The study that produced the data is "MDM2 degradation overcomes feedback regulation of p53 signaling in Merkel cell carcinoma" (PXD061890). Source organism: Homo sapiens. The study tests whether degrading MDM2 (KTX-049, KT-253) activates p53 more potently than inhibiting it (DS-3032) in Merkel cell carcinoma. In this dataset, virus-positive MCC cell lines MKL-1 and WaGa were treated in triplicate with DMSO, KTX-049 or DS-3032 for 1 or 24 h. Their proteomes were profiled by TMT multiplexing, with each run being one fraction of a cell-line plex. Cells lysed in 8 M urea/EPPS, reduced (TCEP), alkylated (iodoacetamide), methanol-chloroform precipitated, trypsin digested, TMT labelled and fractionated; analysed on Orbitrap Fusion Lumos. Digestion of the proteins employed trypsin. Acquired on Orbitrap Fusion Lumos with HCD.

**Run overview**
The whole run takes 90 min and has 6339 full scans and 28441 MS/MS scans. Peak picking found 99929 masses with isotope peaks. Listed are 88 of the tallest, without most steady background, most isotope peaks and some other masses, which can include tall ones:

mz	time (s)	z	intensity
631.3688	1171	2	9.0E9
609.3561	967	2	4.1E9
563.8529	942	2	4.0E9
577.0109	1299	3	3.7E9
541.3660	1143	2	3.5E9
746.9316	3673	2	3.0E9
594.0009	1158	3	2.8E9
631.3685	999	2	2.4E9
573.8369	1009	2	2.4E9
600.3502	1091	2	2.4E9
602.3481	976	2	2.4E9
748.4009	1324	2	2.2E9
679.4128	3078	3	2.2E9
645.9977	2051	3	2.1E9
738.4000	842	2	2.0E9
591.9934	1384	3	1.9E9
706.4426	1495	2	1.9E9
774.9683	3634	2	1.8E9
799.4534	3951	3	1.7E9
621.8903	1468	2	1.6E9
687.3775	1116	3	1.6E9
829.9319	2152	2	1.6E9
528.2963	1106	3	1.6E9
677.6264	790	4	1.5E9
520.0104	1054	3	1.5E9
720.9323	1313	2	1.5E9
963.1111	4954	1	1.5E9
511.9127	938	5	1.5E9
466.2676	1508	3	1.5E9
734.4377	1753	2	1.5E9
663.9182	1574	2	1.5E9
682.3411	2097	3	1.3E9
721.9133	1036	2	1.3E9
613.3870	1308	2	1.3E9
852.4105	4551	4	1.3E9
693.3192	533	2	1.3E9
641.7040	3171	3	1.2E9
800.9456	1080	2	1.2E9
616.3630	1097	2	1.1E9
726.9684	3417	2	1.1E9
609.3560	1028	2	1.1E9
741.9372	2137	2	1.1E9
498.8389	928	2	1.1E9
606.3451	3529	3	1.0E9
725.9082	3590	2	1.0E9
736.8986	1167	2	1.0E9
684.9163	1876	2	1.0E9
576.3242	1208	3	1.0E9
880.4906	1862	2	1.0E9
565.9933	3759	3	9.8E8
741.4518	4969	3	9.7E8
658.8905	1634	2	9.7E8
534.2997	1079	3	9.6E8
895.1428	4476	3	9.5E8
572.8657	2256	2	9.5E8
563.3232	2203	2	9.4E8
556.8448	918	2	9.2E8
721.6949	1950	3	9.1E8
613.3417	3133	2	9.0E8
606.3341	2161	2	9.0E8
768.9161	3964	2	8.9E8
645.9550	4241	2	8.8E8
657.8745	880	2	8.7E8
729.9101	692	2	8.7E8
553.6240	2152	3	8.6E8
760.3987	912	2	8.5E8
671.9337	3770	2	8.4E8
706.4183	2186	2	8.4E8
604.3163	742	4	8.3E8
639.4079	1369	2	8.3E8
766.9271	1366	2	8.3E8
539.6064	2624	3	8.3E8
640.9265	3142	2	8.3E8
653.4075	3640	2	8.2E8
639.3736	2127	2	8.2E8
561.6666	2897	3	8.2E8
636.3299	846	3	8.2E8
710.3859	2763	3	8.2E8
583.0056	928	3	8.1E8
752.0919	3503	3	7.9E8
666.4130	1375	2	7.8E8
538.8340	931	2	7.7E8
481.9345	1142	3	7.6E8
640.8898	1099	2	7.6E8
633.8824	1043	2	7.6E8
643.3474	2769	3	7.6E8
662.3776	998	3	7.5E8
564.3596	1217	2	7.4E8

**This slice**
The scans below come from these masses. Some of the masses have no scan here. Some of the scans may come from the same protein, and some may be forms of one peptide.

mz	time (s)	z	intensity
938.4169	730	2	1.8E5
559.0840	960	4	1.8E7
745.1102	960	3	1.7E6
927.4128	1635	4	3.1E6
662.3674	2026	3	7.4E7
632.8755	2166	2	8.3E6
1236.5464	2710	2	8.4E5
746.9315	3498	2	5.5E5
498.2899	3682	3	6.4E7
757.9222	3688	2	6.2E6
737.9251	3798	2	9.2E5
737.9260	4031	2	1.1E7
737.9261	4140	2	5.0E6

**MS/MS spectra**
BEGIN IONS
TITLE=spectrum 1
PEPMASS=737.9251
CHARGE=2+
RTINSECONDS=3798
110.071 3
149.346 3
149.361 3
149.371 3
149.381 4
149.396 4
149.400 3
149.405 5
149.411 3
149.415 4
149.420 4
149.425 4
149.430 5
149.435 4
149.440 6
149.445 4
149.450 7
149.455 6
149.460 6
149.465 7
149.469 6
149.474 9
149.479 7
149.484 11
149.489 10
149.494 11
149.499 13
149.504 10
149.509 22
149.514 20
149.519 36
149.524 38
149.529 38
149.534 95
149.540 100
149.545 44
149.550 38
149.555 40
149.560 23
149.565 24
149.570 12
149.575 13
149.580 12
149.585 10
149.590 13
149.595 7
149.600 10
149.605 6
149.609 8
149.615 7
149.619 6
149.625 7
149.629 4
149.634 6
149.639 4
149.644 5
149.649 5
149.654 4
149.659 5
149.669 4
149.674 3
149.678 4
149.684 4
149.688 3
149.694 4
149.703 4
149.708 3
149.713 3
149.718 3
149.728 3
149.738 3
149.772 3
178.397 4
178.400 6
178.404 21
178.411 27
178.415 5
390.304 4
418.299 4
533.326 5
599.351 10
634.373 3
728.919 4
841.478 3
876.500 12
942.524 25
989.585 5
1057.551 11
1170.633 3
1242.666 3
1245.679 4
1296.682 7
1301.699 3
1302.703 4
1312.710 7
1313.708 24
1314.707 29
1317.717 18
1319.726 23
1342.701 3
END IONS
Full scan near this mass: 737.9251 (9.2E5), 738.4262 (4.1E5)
Peptide: [TMTpro]-IDTIEIIT[Dehydrated]DR [20%] / [TMTpro]-IDTIEIITD[Dehydrated]R [15%] / something else [65%]
Source protein: Heterogeneous nuclear ribonucleoproteins A2/B1 (HNRNPA2B1, P22626), if the peptide is right
Fragment matches (top candidate): 390.30: a1+, 418.30: b1+, 533.33: b2+, 599.35: y5+, 634.37: b3+, 728.92: precursor-H2O++, 841.48: y7+, 876.50: b5+, 942.52: y8+, 989.59: b6+, 1057.55: y9+

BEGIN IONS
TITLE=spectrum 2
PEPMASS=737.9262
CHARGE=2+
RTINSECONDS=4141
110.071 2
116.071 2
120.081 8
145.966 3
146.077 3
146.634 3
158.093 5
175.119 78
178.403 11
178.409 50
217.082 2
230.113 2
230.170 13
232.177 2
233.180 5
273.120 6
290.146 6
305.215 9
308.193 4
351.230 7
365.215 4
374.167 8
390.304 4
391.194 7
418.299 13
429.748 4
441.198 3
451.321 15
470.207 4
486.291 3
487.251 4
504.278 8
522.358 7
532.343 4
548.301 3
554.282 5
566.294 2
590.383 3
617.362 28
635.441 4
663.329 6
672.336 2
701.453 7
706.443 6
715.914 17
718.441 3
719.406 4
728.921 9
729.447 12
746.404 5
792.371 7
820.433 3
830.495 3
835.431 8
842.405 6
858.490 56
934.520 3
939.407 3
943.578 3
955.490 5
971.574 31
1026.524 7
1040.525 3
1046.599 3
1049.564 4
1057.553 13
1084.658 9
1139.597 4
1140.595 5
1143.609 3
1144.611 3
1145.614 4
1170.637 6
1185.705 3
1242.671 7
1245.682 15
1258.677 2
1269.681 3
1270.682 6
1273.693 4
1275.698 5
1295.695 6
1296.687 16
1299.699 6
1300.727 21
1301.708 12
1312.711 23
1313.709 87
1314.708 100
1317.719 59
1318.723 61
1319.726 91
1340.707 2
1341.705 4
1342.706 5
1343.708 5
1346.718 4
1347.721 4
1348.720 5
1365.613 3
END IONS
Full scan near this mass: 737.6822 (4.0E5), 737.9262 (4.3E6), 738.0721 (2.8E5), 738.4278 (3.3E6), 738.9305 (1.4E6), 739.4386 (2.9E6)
Peptide: [TMTpro]-IDT[Dehydrated]IEIITDR [55%] / [TMTpro]-ID[Dehydrated]TIEIITDR [30%]
Source protein: Heterogeneous nuclear ribonucleoproteins A2/B1 (HNRNPA2B1, P22626)
Fragment matches (top candidate): 158.09: y1-NH3+, 175.12: y1+, 273.12: y2-NH3+, 290.15: y2+, 305.22: intact tag, 374.17: y3-NH3+, 390.30: a1+, 391.19: y3+, 418.30: b1+, 441.20: int. DT[Dehydrated]IE, 487.25: y4-NH3+, 504.28: y4+, 617.36: y5+, 701.45: a4+, 728.92: precursor-H2O++, 729.45: b4+, 746.40: y6+, 830.50: a5+, 858.49: b5+, 943.58: a6+, 971.57: b6+, 1040.53: y9-NH3+, 1057.55: y9+, 1084.66: b7+, 1185.71: b8+, 1300.73: b9+

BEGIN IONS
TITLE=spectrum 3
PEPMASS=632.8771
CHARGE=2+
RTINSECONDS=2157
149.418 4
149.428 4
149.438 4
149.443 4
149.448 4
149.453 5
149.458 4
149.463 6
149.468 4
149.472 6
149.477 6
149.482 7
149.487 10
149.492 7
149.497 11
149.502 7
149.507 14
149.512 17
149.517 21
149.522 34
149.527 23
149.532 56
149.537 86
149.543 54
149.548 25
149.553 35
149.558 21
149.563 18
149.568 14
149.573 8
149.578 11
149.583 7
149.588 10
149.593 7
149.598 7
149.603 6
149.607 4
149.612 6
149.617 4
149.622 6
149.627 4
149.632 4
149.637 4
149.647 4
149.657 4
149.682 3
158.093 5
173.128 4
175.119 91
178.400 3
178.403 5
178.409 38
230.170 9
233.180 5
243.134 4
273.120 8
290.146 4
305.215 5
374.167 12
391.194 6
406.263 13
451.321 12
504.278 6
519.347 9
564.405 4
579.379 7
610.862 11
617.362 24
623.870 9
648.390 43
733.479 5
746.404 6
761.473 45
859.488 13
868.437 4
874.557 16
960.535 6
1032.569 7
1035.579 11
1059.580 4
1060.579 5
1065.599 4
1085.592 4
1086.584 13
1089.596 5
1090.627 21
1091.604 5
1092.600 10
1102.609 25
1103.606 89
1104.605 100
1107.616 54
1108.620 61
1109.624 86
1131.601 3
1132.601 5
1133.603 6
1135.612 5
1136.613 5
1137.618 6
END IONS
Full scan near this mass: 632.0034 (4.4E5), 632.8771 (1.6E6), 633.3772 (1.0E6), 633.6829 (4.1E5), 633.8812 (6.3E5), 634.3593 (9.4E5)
Peptide: [TMTpro]-TIEIITDR [99%]
Source protein: Heterogeneous nuclear ribonucleoproteins A2/B1 (HNRNPA2B1, P22626)
Fragment matches: 158.09: y1-NH3+, 175.12: y1+, 273.12: y2-NH3+, 290.15: y2+, 305.22: intact tag, 374.17: y3-NH3+, 391.19: y3+, 406.26: b1+, 504.28: y4+, 519.35: b2+, 617.36: y5+, 623.87: precursor-H2O++, 648.39: b3+, 733.48: a4+, 746.40: y6+, 761.47: b4+, 859.49: y7+, 874.56: b5+, 1090.63: b7+

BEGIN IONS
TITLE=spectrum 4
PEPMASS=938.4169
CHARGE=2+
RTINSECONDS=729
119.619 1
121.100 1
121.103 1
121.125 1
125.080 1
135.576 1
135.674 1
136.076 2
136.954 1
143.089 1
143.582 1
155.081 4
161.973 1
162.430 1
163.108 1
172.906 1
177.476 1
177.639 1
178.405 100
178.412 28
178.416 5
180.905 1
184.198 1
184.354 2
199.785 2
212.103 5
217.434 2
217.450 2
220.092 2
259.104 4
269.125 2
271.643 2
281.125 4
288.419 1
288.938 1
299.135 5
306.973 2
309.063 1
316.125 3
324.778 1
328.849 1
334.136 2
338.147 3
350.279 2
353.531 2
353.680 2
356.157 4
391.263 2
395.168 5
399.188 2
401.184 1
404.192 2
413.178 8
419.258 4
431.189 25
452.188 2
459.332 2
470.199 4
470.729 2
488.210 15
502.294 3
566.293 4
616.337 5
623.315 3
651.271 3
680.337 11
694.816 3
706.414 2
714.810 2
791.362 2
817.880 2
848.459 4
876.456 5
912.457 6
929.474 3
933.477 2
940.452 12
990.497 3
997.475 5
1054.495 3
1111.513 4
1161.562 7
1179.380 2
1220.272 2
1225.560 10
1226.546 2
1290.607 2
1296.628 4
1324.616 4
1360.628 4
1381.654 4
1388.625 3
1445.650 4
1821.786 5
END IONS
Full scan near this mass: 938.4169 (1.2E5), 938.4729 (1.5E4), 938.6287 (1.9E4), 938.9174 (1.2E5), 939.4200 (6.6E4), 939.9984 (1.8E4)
Peptide: [TMTpro]-NM[Oxidation]GGPYGGGNYGPGGSGG [99%]
Source protein: Heterogeneous nuclear ribonucleoproteins A2/B1 (HNRNPA2B1, P22626)
Fragment matches: 136.08: imm(Y), 212.10: int. GGP, 220.09: y3+, 259.10: y4-H2O+, 269.13: int. GPGG, 299.14: int. PGGS, 316.13: y5-H2O+, 334.14: y5+, 356.16: int. PGGSG, 391.26: a1+, 413.18: y6-H2O+, 419.26: b1+, 431.19: y6+, 470.20: y7-H2O+, 488.21: y7+, 502.29: b2-CH4SO+, 566.29: b2+, 616.34: b4-CH4SO+, 623.32: b3+, 651.27: y8+, 680.34: b4+, 876.46: b6-CH4SO+, 912.46: a6+, 933.48: b7-CH4SO+, 940.45: b6+, 990.50: b8-CH4SO+, 997.48: b7+, 1054.50: b8+, 1111.51: b9+, 1161.56: b10-CH4SO+, 1225.56: b10+, 1360.63: a11+, 1381.65: b12-CH4SO+, 1388.63: b11+, 1445.65: b12+

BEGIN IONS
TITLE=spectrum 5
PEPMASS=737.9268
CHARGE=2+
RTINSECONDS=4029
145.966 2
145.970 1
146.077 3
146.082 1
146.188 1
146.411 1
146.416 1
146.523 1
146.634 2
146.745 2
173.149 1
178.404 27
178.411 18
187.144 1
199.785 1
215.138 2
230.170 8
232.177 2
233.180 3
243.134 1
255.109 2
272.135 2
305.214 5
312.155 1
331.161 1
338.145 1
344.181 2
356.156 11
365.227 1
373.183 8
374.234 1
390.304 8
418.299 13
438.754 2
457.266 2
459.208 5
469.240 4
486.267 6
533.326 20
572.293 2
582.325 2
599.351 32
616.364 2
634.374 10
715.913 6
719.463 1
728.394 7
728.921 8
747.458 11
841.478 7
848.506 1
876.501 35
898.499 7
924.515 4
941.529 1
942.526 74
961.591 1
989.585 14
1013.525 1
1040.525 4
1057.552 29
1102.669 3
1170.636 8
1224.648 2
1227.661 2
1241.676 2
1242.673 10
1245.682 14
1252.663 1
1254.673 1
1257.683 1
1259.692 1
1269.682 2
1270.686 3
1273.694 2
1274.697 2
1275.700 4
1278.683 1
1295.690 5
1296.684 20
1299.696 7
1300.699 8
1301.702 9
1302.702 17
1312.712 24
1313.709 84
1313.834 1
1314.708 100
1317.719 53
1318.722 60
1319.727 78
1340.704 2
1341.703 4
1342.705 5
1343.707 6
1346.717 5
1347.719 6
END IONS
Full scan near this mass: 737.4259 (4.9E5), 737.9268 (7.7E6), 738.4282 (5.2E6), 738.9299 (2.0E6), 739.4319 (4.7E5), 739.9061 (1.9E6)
Peptide: [TMTpro]-IDTIEIITD[Dehydrated]R [80%] / something else [20%]
Source protein: Heterogeneous nuclear ribonucleoproteins A2/B1 (HNRNPA2B1, P22626), if the peptide is right
Fragment matches: 255.11: y2-NH3+, 272.14: y2+, 305.21: intact tag, 312.16: int. ITD[Dehydrated], 344.18: int. TIE, 356.16: y3-NH3+, 373.18: y3+, 390.30: a1+, 418.30: b1+, 457.27: int. TIEI, 459.21: int. DTIE, 469.24: y4-NH3+, 486.27: y4+, 533.33: b2+, 582.33: y5-NH3+, 599.35: y5+, 616.36: b3-H2O+, 634.37: b3+, 719.46: a4+, 728.39: y6+, 728.92: precursor-H2O++, 747.46: b4+, 841.48: y7+, 848.51: a5+, 876.50: b5+, 924.52: y8-H2O+, 942.53: y8+, 961.59: a6+, 989.59: b6+, 1040.53: y9-NH3+, 1057.55: y9+, 1102.67: b7+

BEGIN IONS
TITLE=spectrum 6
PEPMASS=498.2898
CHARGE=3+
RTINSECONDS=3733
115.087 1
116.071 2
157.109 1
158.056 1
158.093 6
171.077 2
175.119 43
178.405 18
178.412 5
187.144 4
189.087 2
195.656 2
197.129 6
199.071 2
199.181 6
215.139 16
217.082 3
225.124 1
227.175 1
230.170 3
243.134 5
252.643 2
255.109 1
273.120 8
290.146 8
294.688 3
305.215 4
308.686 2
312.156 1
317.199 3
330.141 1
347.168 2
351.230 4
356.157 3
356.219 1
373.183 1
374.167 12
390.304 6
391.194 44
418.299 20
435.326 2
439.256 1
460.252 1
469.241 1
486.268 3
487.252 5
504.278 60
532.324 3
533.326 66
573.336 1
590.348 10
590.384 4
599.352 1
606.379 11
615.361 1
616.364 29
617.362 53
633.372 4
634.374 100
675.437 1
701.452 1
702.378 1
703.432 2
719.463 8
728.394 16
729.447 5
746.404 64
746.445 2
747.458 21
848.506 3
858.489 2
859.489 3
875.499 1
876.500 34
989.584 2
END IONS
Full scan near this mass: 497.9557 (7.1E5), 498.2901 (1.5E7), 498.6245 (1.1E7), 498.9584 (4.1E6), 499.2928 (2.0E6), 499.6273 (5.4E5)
Relative to scan 3, this peptide measures about 228.11 Da heavier. The peaks in common include that scan's y1+, y2+, y3+, y4+, y5+, y6+ and y7+. Shifted by that mass: that scan's b1+ to 634.37 (b3+ here), b2+ to 747.46 (b4+ here), b3+ to 876.50 (b5+ here), b4+ to 989.58 (b6+ here).
Peptide: [TMTpro]-IDTIEIITDR [99%]
Source protein: Heterogeneous nuclear ribonucleoproteins A2/B1 (HNRNPA2B1, P22626)
Fragment matches: 157.11: y1-H2O+, 158.09: y1-NH3+, 175.12: y1+, 187.14: int. TI-CO, 189.09: int. DT-CO, 197.13: int. TI-H2O, 199.07: int. DT-H2O, 199.18: int. II-CO, 215.14: int. TI, 217.08: int. DT, 225.12: int. IE-H2O, 227.18: int. II, 243.13: int. IE, 252.64: y4++, 273.12: y2-NH3+, 290.15: y2+, 305.22: intact tag, 356.22: int. IEI, 373.18: y3-H2O+, 374.17: y3-NH3+, 390.30: a1+, 391.19: y3+, 418.30: b1+, 486.27: y4-H2O+, 487.25: y4-NH3+, 504.28: y4+, 533.33: b2+, 599.35: y5-H2O+, 606.38: a3+, 616.36: b3-H2O+, 617.36: y5+, 634.37: b3+, 719.46: a4+, 728.39: y6-H2O+, 729.45: b4-H2O+, 746.40: y6+, 747.46: b4+, 848.51: a5+, 858.49: b5-H2O+, 859.49: y7+, 876.50: b5+, 989.58: b6+

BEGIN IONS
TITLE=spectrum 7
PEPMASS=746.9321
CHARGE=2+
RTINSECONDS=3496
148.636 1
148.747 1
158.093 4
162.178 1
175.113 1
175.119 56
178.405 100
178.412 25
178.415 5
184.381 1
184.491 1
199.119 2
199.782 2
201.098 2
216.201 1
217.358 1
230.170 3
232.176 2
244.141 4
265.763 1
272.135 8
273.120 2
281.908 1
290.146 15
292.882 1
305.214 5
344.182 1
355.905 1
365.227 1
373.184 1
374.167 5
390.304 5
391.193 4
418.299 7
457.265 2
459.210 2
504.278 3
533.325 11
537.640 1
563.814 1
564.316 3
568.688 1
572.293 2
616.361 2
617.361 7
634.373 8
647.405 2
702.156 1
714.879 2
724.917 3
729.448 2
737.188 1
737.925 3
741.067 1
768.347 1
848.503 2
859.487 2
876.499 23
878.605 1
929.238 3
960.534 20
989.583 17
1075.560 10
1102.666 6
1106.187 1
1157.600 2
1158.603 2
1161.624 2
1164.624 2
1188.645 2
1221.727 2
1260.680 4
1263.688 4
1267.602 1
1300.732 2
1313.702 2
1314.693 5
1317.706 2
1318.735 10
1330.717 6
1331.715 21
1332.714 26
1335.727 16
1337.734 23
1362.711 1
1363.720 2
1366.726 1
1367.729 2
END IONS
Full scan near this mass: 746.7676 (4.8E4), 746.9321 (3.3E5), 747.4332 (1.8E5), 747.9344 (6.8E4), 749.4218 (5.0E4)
Same neutral mass as scan 6, in a different charge state, but 4 min earlier. Shared peaks include scan 6's b5+, b6+, y1+, y2+, y3+, y4+, y5+ and y7+.
Peptide: [TMTpro]-IDTIEIITDR [99%]
Source protein: Heterogeneous nuclear ribonucleoproteins A2/B1 (HNRNPA2B1, P22626)
Fragment matches: 158.09: y1-NH3+, 175.12: y1+, 272.14: y2-H2O+, 273.12: y2-NH3+, 290.15: y2+, 305.21: intact tag, 344.18: int. TIE, 373.18: y3-H2O+, 374.17: y3-NH3+, 390.30: a1+, 391.19: y3+, 418.30: b1+, 457.27: int. TIEI, 459.21: int. DTIE, 504.28: y4+, 533.33: b2+, 616.36: b3-H2O+, 617.36: y5+, 634.37: b3+, 729.45: b4-H2O+, 737.93: precursor-H2O++, 848.50: a5+, 859.49: y7+, 876.50: b5+, 960.53: y8+, 989.58: b6+, 1075.56: y9+, 1102.67: b7+, 1300.73: b9-H2O+, 1318.74: b9+

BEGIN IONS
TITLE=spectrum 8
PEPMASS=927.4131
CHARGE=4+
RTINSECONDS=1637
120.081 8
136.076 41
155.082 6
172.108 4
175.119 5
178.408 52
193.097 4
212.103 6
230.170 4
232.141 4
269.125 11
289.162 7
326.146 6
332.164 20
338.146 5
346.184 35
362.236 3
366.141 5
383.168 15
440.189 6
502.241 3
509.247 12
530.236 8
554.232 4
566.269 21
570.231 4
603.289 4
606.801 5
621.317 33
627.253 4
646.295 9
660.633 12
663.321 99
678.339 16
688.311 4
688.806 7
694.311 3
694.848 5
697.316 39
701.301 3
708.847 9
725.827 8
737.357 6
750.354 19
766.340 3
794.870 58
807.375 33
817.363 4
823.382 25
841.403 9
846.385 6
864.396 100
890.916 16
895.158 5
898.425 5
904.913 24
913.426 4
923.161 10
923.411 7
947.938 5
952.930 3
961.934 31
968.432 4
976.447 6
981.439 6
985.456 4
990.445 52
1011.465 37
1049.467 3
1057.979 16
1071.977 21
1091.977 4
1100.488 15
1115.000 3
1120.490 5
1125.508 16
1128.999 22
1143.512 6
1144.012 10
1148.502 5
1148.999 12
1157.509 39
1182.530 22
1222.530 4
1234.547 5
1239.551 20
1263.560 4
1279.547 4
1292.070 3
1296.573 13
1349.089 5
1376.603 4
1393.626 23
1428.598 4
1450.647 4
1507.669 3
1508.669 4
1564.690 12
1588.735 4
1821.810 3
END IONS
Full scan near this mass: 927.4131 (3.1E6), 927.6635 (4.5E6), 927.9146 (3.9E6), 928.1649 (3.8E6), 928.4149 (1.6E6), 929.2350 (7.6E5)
Peptide: [TMTpro]-GGSDGYGSGR[Methyl]GFGDGYNGYGGGPGGGNFGGSPGYGGGR [85%] / something else [15%]
Source protein: Heterogeneous nuclear ribonucleoproteins A2/B1 (HNRNPA2B1, P22626)
Fragment matches: 120.08: imm(F), 136.08: imm(Y), 155.08: int. GP, 175.12: y1+, 212.10: int. GGP, 232.14: y2+, 269.13: int. GGGP, 289.16: y3+, 332.16: y7++, 346.18: y4+, 362.24: b1+, 383.17: int. PGGGN, 509.25: y5+, 530.24: int. PGGGNF, 566.27: y6+, 606.80: b10++, 621.32: b4+, 646.30: y7-NH3+, 663.32: y7+, 678.34: b5+, 688.31: y16-H2O++, 688.81: y16-NH3++, 697.32: y16++, 708.85: b12++, 725.83: y17++, 737.36: b13++, 750.35: y8+, 794.87: b14++, 807.38: y9+, 823.38: b15++, 841.40: b6+, 846.39: y10-H2O+, 864.40: y10+, 898.43: b7+, 904.91: b16++, 923.16: precursor-NH3++++, 923.41: precursor-NH3++++ isotope, 952.93: b17-H2O++, 961.93: b17++, 981.44: b18-H2O++, 985.46: b8+, 990.45: b18++, 1011.47: y11+, 1071.98: b19++, 1091.98: b20-NH3++, 1100.49: b20++, 1120.49: b21-NH3++, 1125.51: y12+, 1129.00: b21++, 1148.50: b22-H2O++, 1149.00: b22-NH3++, 1157.51: b22++, 1182.53: y13+, 1222.53: y14-NH3+, 1234.55: b24++, 1239.55: y14+, 1279.55: y15-NH3+, 1296.57: y15+, 1376.60: y16-NH3+, 1393.63: y16+, 1450.65: y17+, 1507.67: y18+, 1508.67: y18+ isotope, 1564.69: y19+, 1588.74: b14+

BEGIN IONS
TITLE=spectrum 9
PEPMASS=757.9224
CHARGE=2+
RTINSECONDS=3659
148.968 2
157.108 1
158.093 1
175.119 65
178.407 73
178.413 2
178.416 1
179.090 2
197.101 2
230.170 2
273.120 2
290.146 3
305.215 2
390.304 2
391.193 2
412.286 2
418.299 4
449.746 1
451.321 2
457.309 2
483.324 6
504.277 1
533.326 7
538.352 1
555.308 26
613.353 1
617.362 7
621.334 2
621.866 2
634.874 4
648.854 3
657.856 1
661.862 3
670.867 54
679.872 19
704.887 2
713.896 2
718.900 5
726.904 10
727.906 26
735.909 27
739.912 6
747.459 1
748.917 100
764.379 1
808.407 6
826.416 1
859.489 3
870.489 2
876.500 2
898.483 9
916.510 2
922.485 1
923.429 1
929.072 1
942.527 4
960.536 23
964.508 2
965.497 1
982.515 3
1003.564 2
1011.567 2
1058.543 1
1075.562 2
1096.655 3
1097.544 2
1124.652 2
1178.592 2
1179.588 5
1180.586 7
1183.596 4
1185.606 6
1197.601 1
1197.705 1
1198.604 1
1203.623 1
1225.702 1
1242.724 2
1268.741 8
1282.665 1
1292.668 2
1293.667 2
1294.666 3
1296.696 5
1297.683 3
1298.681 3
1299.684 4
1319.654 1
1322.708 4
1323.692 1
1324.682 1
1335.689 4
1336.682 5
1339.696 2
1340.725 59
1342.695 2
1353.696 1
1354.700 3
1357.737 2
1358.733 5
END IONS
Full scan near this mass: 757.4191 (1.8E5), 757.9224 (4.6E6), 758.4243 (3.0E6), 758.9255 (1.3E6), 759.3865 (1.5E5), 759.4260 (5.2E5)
Against scan 7, the neutral mass is about 21.98 Da heavier. Shared peaks include that scan's b1+, y1+, y2+, y3+, y4+, y5+, y7+ and y8+. Shifted by that mass: that scan's b2+ to 555.31, b5+ to 898.48, b6+ to 1011.57, b7+ to 1124.65, b9+ to 1340.73.
Peptide: [TMTpro]-IDTIEIITDR plus a sodium ion in place of a proton (+21.982 Da), site not determined [90%]
Source protein: Heterogeneous nuclear ribonucleoproteins A2/B1 (HNRNPA2B1, P22626)
Fragment matches: 157.11: y1-H2O+, 158.09: y1-NH3+, 175.12: y1+, 273.12: y2-NH3+, 290.15: y2+, 305.22: intact tag, 390.30: a1+, 391.19: y3+, 418.30: b1+, 504.28: y4+, 555.31: b2+, 617.36: y5+, 748.92: precursor-H2O++, 859.49: y7+, 870.49: a5+, 898.48: b5+, 942.53: y8-H2O+, 960.54: y8+, 1011.57: b6+, 1096.66: a7+, 1097.54: y9+, 1124.65: b7+, 1197.71: a8+, 1225.70: b8+, 1322.71: b9-H2O+, 1340.73: b9+

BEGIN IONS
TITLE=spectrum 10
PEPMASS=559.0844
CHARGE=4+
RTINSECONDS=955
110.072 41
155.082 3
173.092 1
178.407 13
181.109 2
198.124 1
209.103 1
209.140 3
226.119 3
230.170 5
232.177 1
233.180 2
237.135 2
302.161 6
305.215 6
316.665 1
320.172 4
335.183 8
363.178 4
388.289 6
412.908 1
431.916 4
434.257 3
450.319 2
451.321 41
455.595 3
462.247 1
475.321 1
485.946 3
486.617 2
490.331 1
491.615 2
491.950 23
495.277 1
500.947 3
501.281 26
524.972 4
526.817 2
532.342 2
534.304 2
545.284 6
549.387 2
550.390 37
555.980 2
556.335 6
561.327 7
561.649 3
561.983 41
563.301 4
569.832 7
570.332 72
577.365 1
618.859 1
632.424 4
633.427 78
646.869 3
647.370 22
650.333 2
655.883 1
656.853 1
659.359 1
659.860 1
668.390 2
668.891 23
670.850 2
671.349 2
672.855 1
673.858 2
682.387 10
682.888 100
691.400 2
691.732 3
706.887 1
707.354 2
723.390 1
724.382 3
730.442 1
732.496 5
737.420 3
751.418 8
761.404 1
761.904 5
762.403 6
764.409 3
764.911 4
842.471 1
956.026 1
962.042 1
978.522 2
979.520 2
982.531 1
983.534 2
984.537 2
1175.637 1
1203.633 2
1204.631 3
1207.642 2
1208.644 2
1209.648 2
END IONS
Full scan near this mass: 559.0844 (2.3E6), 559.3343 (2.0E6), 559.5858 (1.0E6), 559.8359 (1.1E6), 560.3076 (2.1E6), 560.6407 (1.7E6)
Peptide: [TMTpro]-EESGK[TMTpro]PGAHVT[Dehydrated]VK[TMTpro] [90%]
Source protein: Heterogeneous nuclear ribonucleoproteins A2/B1 (HNRNPA2B1, P22626)
Fragment matches: 110.07: imm(H), 155.08: int. PG, 181.11: int. AH-CO, 209.10: int. AH, 209.14: int. HV-CO, 226.12: int. PGA, 237.14: int. HV, 302.16: int. HVT[Dehydrated]-H2O, 305.22: intact tag, 320.17: int. HVT[Dehydrated], 363.18: int. PGAH, 434.26: b1+, 451.32: y1+, 462.25: int. PGAHV, 490.33: int. GK[TMTpro], 501.28: b9+++, 534.30: b10+++, 545.28: int. PGAHVT[Dehydrated], 550.39: y2+, 561.33: b5-H2O++, 561.98: b11+++, 563.30: b2+, 570.33: b5++, 577.37: int. SGK[TMTpro], 618.86: b6++, 633.43: y3+, 647.37: b7++, 650.33: b3+, 682.89: b8++, 707.35: b4+, 732.50: y4+, 751.42: b9++, 842.47: b11++

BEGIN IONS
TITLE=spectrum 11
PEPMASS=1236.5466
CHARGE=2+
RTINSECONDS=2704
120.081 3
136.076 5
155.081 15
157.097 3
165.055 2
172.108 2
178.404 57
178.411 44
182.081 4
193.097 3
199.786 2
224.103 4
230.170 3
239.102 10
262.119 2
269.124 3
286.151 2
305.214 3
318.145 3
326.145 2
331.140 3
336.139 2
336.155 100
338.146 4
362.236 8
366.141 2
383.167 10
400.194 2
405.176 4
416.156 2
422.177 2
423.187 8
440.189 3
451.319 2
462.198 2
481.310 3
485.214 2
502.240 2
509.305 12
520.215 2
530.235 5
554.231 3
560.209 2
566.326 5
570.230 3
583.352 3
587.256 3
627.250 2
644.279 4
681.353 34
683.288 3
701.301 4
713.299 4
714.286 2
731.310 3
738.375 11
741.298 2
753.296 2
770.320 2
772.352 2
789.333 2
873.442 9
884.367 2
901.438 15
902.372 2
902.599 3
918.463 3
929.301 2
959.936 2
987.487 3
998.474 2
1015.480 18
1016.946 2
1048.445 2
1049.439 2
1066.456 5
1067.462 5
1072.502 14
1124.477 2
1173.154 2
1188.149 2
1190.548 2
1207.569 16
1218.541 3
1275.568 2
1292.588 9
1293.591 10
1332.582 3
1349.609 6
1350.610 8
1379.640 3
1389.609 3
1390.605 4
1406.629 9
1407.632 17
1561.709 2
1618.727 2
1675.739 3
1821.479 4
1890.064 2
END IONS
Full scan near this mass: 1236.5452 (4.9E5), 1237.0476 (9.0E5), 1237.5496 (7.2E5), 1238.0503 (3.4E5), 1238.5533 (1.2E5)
Peptide: [TMTpro]-GFGDGYNGYGGGPGGGNFGGSPGY [99%]
Source protein: Heterogeneous nuclear ribonucleoproteins A2/B1 (HNRNPA2B1, P22626)
Fragment matches: 120.08: imm(F), 136.08: imm(Y), 155.08: int. GP, 182.08: y1+, 239.10: y2+, 262.12: int. NF, 269.12: int. GGGP, 305.21: intact tag, 318.15: y3-H2O+, 336.16: y3+, 362.24: b1+, 383.17: int. PGGGN, 405.18: y4-H2O+, 423.19: y4+, 462.20: y5-H2O+, 481.31: a2+, 509.31: b2+, 530.24: int. PGGGNF, 566.33: b3+, 681.35: b4+, 738.38: b5+, 873.44: a6+, 901.44: b6+, 987.49: a7+, 1015.48: b7+, 1048.45: y12-H2O+, 1049.44: y12-NH3+, 1066.46: y12+, 1067.46: y12+ isotope, 1072.50: b8+, 1218.54: b9-NH3+, 1275.57: b10-NH3+, 1292.59: b10+, 1293.59: b10+ isotope, 1332.58: b11-NH3+, 1349.61: b11+, 1350.61: b11+ isotope, 1389.61: b12-NH3+, 1390.61: b12-NH3+ isotope, 1406.63: b12+

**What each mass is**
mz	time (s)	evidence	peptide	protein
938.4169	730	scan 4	[TMTpro]-NM[Oxidation]GGPYGGGNYGPGGSGG	HNRNPA2B1
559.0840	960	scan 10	[TMTpro]-EESGK[TMTpro]PGAHVT[Dehydrated]VK[TMTpro]	HNRNPA2B1
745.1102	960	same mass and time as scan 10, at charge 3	[TMTpro]-EESGK[TMTpro]PGAHVT[Dehydrated]VK[TMTpro]	HNRNPA2B1
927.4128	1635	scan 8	[TMTpro]-GGSDGYGSGR[Methyl]GFGDGYNGYGGGPGGGNFGGSPGYGGGR	HNRNPA2B1
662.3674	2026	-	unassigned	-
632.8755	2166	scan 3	[TMTpro]-TIEIITDR	HNRNPA2B1
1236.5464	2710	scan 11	[TMTpro]-GFGDGYNGYGGGPGGGNFGGSPGY	HNRNPA2B1
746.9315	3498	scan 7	[TMTpro]-IDTIEIITDR	HNRNPA2B1
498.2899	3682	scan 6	[TMTpro]-IDTIEIITDR	HNRNPA2B1
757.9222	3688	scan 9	[TMTpro]-IDTIEIITDR with a sodium ion in place of a proton (+21.982 Da); the site is not settled	HNRNPA2B1
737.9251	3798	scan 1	[TMTpro]-IDTIEIIT[Dehydrated]DR (only a guess)	HNRNPA2B1, if the peptide is right
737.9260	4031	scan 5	[TMTpro]-IDTIEIITD[Dehydrated]R (uncertain)	HNRNPA2B1, if the peptide is right
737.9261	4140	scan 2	[TMTpro]-IDT[Dehydrated]IEIITDR (site uncertain)	HNRNPA2B1

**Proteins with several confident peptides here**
- Scans 2, 3, 4, 6, 7, 8, 9, 10 and 11: 6 peptides of Heterogeneous nuclear ribonucleoproteins A2/B1 (HNRNPA2B1, P22626). These scans cover residues 100-112, 138-147, 229-266 and 326-343 of its 353 residues. Scans 1 and 5 may belong here too.